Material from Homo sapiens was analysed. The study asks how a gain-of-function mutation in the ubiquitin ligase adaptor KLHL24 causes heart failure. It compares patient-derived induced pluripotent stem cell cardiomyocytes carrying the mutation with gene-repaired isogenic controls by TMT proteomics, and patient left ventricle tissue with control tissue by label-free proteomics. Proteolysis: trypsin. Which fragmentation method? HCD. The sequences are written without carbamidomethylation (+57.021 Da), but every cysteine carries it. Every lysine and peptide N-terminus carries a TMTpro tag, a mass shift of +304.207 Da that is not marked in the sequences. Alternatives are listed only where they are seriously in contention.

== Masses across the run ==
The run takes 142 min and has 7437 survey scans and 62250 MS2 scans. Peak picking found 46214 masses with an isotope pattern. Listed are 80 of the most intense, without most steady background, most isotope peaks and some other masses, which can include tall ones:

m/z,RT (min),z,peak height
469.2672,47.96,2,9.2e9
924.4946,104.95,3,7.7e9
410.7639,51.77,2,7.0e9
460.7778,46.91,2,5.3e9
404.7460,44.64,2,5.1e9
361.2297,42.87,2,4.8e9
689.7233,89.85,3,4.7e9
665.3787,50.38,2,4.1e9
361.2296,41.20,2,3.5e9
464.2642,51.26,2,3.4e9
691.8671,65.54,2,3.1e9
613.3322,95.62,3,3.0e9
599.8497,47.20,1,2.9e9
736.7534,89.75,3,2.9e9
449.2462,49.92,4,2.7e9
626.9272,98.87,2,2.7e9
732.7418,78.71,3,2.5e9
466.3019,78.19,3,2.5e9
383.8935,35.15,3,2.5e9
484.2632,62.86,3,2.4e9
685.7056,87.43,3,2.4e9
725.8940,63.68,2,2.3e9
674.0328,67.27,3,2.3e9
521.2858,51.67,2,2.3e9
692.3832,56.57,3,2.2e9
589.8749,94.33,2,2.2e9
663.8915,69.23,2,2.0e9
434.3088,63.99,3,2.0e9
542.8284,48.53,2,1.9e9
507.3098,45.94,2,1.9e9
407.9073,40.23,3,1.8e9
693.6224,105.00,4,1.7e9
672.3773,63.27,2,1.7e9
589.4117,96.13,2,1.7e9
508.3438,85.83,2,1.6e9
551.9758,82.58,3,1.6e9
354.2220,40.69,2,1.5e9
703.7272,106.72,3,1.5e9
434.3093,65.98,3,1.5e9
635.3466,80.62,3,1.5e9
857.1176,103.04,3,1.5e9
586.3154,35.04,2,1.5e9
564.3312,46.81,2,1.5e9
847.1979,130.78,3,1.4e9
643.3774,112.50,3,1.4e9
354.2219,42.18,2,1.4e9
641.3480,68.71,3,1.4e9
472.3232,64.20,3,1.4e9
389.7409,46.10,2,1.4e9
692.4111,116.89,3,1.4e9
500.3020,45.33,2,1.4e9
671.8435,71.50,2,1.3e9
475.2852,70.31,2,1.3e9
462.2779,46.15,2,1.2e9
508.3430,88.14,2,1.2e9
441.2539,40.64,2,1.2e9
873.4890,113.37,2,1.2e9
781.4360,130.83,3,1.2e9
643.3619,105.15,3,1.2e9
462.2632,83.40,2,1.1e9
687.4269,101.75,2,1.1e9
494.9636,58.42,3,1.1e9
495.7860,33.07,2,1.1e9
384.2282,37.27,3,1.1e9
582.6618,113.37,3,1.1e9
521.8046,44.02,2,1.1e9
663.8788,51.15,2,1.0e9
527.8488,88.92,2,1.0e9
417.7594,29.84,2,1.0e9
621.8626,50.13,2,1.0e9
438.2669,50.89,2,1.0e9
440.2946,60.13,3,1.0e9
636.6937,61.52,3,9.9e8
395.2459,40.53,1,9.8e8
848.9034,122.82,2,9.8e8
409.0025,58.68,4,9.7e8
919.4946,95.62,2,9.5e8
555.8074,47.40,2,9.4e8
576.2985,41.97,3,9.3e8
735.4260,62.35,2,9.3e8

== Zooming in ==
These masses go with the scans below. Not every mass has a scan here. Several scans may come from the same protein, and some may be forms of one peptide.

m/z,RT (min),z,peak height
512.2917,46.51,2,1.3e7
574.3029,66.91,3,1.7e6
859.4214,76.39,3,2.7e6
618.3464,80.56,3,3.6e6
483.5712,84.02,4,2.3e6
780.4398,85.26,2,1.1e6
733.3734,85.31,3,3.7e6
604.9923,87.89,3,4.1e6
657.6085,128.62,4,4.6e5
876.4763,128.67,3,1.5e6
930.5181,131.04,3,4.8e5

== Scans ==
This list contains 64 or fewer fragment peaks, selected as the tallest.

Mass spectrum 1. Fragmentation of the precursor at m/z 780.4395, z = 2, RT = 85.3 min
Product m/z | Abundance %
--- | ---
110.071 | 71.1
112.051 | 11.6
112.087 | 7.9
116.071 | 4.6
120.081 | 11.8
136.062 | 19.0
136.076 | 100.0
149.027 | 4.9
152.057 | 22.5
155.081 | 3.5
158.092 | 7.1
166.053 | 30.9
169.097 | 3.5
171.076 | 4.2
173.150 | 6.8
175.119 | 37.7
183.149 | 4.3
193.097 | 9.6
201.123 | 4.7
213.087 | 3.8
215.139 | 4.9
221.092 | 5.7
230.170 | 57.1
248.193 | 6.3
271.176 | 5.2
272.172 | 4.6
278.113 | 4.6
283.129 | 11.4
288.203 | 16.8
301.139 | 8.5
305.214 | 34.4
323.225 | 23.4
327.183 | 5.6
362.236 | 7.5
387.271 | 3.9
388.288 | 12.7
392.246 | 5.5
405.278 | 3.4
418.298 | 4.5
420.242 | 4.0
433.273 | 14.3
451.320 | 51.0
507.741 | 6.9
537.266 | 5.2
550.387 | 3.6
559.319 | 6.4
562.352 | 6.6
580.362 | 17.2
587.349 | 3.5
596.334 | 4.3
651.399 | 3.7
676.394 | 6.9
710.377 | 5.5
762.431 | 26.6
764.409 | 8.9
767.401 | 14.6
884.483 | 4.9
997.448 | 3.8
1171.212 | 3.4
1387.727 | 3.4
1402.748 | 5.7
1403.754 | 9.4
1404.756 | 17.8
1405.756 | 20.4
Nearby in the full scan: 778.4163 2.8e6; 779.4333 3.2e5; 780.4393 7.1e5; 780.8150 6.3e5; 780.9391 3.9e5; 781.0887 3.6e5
Best hit: GLSNPAEVEALR
Certainty: 0.90
Peak identities:
175.119 y1
288.203 y2
587.349 y5
884.483 y8
362.236 b1
562.352 b3
676.394 b4
158.092 y1-NH3
271.176 y2-NH3
112.087 imm(R-NH3)
305.214 whole tag

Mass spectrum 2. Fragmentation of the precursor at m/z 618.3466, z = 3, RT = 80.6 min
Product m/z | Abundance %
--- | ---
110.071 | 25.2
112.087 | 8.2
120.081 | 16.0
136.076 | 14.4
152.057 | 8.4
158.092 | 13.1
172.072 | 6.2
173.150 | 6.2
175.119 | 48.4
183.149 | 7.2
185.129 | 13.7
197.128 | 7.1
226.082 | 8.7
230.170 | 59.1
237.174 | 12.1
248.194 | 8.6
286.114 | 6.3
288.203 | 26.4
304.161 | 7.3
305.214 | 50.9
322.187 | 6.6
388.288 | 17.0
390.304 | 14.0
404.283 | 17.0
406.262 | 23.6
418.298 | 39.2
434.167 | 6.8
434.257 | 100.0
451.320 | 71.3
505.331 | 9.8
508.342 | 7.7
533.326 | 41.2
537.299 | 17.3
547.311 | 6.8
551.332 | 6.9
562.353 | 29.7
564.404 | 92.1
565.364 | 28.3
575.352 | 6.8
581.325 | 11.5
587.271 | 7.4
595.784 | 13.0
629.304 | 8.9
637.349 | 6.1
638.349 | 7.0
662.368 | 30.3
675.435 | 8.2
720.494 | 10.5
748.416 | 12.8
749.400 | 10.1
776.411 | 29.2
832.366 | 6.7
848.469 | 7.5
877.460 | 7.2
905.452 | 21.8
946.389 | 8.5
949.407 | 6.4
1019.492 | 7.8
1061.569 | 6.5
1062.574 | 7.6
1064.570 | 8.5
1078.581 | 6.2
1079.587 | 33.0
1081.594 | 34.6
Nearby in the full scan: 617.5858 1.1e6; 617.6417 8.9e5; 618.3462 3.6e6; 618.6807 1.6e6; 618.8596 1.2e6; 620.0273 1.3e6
Best hit: IDENENNGVLK
Certainty: 0.99
Peak identities:
451.320 y1
564.404 y2
720.494 y4
418.298 b1
533.326 b2
662.368 b3
776.411 b4
905.452 b5
1019.492 b6
390.304 a1
505.331 a2
748.416 a4
877.460 a5
286.114 internal NNG
305.214 whole tag

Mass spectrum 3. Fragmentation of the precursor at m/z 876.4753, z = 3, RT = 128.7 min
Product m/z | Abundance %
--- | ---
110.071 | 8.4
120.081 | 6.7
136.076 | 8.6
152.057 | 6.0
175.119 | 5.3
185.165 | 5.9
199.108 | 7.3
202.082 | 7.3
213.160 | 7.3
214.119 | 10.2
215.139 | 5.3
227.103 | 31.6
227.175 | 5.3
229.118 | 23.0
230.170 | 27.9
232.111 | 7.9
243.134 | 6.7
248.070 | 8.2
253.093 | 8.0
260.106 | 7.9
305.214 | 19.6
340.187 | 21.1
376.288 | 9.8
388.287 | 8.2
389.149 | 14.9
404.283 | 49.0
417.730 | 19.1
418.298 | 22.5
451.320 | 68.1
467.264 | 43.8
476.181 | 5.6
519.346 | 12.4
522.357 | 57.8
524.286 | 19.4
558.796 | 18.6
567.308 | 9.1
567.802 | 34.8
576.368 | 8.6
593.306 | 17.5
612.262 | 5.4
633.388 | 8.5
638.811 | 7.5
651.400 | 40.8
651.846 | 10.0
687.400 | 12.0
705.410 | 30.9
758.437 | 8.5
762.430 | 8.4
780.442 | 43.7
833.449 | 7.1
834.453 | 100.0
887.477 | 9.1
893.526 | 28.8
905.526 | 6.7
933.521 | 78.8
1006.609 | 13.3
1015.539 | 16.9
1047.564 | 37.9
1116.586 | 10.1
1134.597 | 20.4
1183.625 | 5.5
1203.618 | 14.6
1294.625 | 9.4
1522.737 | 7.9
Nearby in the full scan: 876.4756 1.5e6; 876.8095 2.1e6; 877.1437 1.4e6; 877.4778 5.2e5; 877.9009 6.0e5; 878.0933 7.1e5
Best hit: LTGEEVNSCVEVLLEEAK
Certainty: 0.99
Peak identities:
451.320 y1
522.357 y2
651.400 y3
780.442 y4
893.526 y5
1006.609 y6
418.298 b1
519.346 b2
576.368 b3
705.410 b4
834.453 b5
933.521 b6
1047.564 b7
1134.597 b8
1294.625 b9
1522.737 b11
633.388 y3-H2O
762.430 y4-H2O
687.400 b4-H2O
1116.586 b8-H2O
905.526 a6
185.165 internal VL-CO
202.082 internal NS
213.160 internal VL
214.119 internal VN
215.139 internal LE-CO
227.175 internal LL
229.118 internal EV
232.111 internal CV-CO
243.134 internal LE
248.070 internal SC
260.106 internal CV
389.149 internal CVE
476.181 internal SCVE
305.214 whole tag

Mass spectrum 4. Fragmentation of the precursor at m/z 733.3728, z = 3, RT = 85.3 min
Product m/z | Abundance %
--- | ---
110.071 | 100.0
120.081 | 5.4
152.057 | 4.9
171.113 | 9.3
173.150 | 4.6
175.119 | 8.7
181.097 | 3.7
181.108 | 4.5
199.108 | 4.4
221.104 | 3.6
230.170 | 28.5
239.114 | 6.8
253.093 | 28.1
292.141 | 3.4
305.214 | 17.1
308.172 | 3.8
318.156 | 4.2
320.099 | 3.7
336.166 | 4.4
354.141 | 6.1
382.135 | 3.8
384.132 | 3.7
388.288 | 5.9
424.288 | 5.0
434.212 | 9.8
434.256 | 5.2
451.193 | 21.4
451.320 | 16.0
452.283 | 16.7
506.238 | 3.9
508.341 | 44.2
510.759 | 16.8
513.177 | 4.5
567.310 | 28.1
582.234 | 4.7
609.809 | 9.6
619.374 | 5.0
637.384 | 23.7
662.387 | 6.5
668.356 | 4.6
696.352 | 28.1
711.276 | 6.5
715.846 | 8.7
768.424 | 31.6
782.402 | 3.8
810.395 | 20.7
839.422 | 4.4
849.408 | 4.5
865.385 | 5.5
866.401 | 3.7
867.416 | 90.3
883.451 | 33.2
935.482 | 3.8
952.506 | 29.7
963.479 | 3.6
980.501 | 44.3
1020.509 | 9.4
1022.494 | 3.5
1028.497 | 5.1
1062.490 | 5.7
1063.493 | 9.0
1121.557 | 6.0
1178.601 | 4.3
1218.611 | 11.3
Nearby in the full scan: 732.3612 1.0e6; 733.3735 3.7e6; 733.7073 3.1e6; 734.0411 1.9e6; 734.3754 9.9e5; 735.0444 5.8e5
Best hit: FDENGLPTHDMEGK
Certainty: 0.99
Peak identities:
451.320 y1
508.341 y2
637.384 y3
768.424 y4
883.451 y5
1020.509 y6
510.759 y6 2+
1121.557 y7
1218.611 y8
609.809 y8 2+
452.283 b1
567.310 b2
696.352 b3
810.395 b4
867.416 b5
980.501 b6
1178.601 b8
715.846 b10 2+
619.374 y3-H2O
849.408 b5-H2O
963.479 b6-NH3
424.288 a1
668.356 a3
782.402 a4
839.422 a5
952.506 a6
171.113 internal GL
181.097 internal PT-H2O
199.108 internal PT
221.104 internal TH-H2O
239.114 internal TH
253.093 internal HD
318.156 internal PTH-H2O
336.166 internal PTH
354.141 internal THD
384.132 internal HDM
451.193 internal PTHD
513.177 internal HDME
582.234 internal PTHDM
711.276 internal PTHDME
110.071 imm(H)
120.081 imm(F)
305.214 whole tag

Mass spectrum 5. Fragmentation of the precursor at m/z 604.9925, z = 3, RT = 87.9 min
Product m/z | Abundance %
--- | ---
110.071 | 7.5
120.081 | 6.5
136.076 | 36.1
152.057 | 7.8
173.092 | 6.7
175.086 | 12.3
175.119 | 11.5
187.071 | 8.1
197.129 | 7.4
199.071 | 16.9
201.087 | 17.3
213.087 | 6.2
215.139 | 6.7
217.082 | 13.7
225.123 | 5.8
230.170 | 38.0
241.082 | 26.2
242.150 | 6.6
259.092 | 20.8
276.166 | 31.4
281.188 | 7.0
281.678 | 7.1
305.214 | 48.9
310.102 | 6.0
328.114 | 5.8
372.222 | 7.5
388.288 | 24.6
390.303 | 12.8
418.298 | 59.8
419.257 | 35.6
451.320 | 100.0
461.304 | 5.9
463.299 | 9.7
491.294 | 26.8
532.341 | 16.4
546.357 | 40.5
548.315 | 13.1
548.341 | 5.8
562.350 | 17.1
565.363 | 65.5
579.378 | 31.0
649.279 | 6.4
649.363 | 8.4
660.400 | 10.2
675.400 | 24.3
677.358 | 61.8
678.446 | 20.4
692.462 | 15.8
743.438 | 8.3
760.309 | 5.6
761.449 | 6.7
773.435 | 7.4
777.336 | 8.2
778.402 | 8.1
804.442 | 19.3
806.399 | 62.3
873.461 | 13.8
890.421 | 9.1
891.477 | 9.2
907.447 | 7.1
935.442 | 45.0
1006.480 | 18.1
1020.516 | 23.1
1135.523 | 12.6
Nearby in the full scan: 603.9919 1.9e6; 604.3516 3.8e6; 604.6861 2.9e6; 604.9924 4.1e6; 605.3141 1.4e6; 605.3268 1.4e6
Best hit: WGEEEAELNK
Certainty: 0.99
Peak identities:
451.320 y1
565.363 y2
678.446 y3
491.294 b1
548.315 b2
677.358 b3
806.399 b4
935.442 b5
1006.480 b6
1135.523 b7
548.341 y2-NH3
463.299 a1
649.363 a3
778.402 a4
907.447 a5
305.214 whole tag
Probable second peptide in the scan: NLQTYLQEEDTR (3+), giving y1 175.119, y2 276.166, b2 532.341, y5 649.279, b3 660.400, b4 761.449, y6 777.336, y7 890.421

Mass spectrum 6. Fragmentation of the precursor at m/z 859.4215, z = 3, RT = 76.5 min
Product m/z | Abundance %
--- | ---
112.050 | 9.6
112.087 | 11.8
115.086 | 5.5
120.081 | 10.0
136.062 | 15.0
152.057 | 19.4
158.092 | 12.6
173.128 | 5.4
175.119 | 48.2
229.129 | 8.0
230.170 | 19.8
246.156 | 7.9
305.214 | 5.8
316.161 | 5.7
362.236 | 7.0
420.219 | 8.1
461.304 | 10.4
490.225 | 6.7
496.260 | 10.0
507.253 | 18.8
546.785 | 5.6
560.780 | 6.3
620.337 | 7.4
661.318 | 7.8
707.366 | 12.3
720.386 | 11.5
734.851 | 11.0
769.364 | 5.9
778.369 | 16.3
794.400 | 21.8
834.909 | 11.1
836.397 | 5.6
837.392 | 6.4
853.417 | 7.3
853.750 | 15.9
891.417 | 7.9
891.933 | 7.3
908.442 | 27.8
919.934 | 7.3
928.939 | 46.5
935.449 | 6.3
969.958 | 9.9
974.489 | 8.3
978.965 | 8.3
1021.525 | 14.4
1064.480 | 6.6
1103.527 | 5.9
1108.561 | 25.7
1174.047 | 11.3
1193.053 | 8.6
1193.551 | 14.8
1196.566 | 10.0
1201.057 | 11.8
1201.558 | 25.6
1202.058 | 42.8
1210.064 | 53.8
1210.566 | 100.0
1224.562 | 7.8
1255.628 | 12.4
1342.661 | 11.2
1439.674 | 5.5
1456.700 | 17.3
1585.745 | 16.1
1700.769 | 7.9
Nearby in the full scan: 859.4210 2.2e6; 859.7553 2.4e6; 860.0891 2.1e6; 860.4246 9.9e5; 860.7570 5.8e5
Best hit: GVSGDRDENSFSLNSSISSSAR
Certainty: 0.99
Peak identities:
175.119 y1
246.156 y2
420.219 y4
507.253 y5
620.337 y6
707.366 y7
794.400 y8
908.442 y9
1021.525 y10
1108.561 y11
1255.628 y12
1342.661 y13
1456.700 y14
1585.745 y15
1700.769 y16
928.939 y17 2+
362.236 b1
461.304 b2
720.386 b5
496.260 b7 2+
560.780 b8 2+
661.318 b10 2+
734.851 b11 2+
778.369 b12 2+
834.909 b13 2+
891.933 b14 2+
935.449 b15 2+
978.965 b16 2+
158.092 y1-NH3
229.129 y2-NH3
316.161 y3-NH3
490.225 y5-NH3
891.417 y9-NH3
1439.674 y14-NH3
919.934 y17-H2O 2+
974.489 b7-NH3
1103.527 b8-NH3
769.364 b12-H2O 2+
969.958 b16-H2O 2+
1193.053 b21-NH3 2+
853.417 precursor-H2O 3+
853.750 precursor-NH3 3+
112.087 imm(R-NH3)
120.081 imm(F)
305.214 whole tag
1193.551 b21-NH3 2+ iso1

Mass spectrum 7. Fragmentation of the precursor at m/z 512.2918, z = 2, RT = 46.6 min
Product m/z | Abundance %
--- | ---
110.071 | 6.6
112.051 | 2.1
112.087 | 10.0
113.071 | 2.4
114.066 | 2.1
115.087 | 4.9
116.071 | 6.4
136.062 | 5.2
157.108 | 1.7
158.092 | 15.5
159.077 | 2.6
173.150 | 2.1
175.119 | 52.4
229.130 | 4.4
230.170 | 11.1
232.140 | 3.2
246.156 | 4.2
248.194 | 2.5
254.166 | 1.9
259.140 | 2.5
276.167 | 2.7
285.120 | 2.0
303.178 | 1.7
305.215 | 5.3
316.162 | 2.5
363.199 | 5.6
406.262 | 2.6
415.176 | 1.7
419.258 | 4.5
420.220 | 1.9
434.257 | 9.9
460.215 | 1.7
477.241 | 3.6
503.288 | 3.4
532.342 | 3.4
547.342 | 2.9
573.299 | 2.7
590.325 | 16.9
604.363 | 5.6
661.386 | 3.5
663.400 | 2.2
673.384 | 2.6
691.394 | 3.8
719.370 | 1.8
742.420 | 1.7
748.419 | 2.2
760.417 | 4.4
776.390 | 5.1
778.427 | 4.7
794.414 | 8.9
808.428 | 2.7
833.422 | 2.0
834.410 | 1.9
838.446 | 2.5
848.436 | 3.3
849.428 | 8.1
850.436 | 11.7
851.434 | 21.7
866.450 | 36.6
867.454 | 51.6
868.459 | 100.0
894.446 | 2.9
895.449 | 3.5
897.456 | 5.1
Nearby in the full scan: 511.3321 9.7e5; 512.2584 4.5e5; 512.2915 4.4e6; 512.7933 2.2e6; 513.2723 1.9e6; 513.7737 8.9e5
Best hit: ELGSSAR
Certainty: 0.99
Peak identities:
175.119 y1
246.156 y2
420.220 y4
477.241 y5
590.325 y6
434.257 b1
547.342 b2
604.363 b3
691.394 b4
778.427 b5
157.108 y1-H2O
158.092 y1-NH3
229.130 y2-NH3
316.162 y3-NH3
460.215 y5-NH3
573.299 y6-NH3
673.384 b4-H2O
760.417 b5-H2O
406.262 a1
663.400 a4
503.288 precursor-H2O 2+
112.087 imm(R-NH3)
305.215 whole tag

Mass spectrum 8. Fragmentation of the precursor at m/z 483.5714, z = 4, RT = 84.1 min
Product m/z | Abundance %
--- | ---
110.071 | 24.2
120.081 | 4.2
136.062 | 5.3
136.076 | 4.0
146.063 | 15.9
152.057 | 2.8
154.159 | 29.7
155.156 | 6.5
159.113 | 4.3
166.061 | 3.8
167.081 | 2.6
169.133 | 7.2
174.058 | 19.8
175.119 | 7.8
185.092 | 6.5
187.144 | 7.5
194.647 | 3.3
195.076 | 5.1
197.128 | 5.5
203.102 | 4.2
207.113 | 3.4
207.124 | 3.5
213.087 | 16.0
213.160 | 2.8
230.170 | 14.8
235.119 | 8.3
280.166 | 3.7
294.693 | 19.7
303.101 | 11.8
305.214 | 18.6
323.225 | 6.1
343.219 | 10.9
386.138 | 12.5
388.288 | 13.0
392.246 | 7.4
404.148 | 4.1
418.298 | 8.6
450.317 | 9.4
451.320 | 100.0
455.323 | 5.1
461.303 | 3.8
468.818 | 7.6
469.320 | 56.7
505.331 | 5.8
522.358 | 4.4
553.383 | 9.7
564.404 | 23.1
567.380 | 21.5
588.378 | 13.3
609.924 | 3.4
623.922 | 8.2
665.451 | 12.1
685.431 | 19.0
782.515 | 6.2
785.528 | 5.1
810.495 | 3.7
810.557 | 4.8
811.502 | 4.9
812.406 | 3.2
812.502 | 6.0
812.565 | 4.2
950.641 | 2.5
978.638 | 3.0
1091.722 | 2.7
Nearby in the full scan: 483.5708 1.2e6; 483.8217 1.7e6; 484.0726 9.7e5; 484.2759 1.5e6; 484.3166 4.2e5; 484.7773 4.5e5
Best hit: SLKPVLPHK
Certainty: 0.99
Peak identities:
451.320 y1
588.378 y2
294.693 y2 2+
685.431 y3
343.219 y3 2+
392.246 b1
505.331 b2
469.320 b3 2+
567.380 b5 2+
623.922 b6 2+
169.133 internal PV-CO
197.128 internal PV
207.124 internal PH-CO
213.160 internal VL
235.119 internal PH
110.071 imm(H)
305.214 whole tag

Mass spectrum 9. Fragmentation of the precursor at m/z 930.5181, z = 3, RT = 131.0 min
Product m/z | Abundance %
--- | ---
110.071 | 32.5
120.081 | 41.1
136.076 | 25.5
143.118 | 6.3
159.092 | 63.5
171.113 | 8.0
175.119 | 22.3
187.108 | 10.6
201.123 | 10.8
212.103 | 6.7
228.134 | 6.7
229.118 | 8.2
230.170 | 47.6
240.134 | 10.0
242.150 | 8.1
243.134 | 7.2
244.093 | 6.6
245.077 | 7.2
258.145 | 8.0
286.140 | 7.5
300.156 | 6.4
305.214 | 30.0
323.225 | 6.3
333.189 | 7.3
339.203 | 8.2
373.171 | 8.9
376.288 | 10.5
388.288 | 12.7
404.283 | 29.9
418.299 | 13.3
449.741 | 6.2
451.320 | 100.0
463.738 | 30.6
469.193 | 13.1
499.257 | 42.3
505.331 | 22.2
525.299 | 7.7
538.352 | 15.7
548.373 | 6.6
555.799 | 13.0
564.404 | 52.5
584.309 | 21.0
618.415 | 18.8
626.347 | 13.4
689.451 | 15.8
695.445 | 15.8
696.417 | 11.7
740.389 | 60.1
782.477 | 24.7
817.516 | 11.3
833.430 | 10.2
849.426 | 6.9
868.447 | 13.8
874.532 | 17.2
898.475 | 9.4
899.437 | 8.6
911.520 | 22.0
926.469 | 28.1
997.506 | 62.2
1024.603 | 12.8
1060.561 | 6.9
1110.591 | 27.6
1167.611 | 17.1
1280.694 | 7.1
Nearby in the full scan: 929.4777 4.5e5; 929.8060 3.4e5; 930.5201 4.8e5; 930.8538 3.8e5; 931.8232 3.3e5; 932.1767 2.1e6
Best hit: GYTNWAIGLSVADLIESMLK
Certainty: 0.99
Peak identities:
451.320 y1
564.404 y2
695.445 y3
782.477 y4
911.520 y5
1024.603 y6
525.299 b2
626.347 b3
740.389 b4
926.469 b5
997.506 b6
1110.591 b7
1167.611 b8
1280.694 b9
898.475 a5
143.118 internal IG-CO
171.113 internal IG
187.108 internal SV
201.123 internal LS
229.118 internal DL
240.134 internal GLS-H2O
242.150 internal AIG
243.134 internal IE
258.145 internal GLS
286.140 internal VAD
300.156 internal ADL
373.171 internal SVAD
136.076 imm(Y)
159.092 imm(W)
305.214 whole tag

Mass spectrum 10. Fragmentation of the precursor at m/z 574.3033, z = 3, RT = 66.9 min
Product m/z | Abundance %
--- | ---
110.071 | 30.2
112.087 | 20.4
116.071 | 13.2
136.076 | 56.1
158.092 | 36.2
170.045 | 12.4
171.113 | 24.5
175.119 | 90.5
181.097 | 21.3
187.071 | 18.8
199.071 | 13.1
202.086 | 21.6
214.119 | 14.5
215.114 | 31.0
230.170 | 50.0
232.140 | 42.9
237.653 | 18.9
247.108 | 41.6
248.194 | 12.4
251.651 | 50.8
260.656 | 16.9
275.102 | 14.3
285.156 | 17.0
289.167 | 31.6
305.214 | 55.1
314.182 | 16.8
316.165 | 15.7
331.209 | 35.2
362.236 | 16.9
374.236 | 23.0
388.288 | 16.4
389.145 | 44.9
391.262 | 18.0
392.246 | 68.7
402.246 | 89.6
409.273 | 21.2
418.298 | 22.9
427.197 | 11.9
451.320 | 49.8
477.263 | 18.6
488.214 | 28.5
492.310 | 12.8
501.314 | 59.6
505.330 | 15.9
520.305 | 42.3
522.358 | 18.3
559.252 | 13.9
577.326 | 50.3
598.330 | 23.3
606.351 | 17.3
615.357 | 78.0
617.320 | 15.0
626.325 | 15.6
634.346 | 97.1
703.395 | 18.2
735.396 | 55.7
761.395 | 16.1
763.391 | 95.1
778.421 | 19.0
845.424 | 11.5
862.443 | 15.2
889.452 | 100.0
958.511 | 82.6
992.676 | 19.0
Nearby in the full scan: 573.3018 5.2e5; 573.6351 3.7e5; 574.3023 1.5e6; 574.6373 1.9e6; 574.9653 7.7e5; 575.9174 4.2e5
Best hit: SQGGEPT(-h2o)YNVAVGR
Certainty: 0.85
Not ruled out: other 0.15
Peak identities:
175.119 y1
232.140 y2
331.209 y3
402.246 y4
501.314 y5
615.357 y6
778.421 y7
958.511 y9
392.246 b1
520.305 b2
577.326 b3
634.346 b4
763.391 b5
158.092 y1-NH3
215.114 y2-NH3
314.182 y3-NH3
598.330 y6-NH3
761.395 y7-NH3
617.320 b4-NH3
492.310 a2
606.351 a4
735.396 a5
171.113 internal VA
181.097 internal PT(-h2o)
187.071 internal GE
214.119 internal NV
247.108 internal T(-h2o)Y
285.156 internal NVA
112.087 imm(R-NH3)
136.076 imm(Y)
305.214 whole tag

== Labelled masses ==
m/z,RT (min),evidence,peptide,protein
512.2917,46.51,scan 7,ELGSSAR,DCAF8
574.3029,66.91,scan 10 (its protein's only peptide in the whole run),SQGGEPT(-h2o)YNVAVGR,PFN2 (rests on one peptide)
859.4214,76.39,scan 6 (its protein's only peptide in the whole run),GVSGDRDENSFSLNSSISSSAR,MAP2 (rests on one peptide)
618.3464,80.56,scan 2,IDENENNGVLK,DCAF8
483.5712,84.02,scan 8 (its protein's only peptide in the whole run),SLKPVLPHK,LIG3 (rests on one peptide)
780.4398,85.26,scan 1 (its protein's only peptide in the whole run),GLSNPAEVEALR,RXRA (rests on one peptide)
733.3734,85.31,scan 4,FDENGLPTHDMEGK,CARS1
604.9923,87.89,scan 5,WGEEEAELNK,CARS1
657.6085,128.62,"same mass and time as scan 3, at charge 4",LTGEEVNSCVEVLLEEAK,CARS1
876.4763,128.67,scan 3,LTGEEVNSCVEVLLEEAK,CARS1
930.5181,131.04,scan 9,GYTNWAIGLSVADLIESMLK,LDHB

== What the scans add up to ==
- Scans 2 and 7: 2 peptides of DDB1- and CUL4-associated factor 8 (DCAF8, Q5TAQ9). These scans cover residues 162-168 and 364-374 of its 597 residues.
- Scans 3, 4 and 5: 3 peptides of Cysteine--tRNA ligase, cytoplasmic (CARS1, P49589). These scans cover residues 174-191, 483-492 and 701-714 of its 748 residues.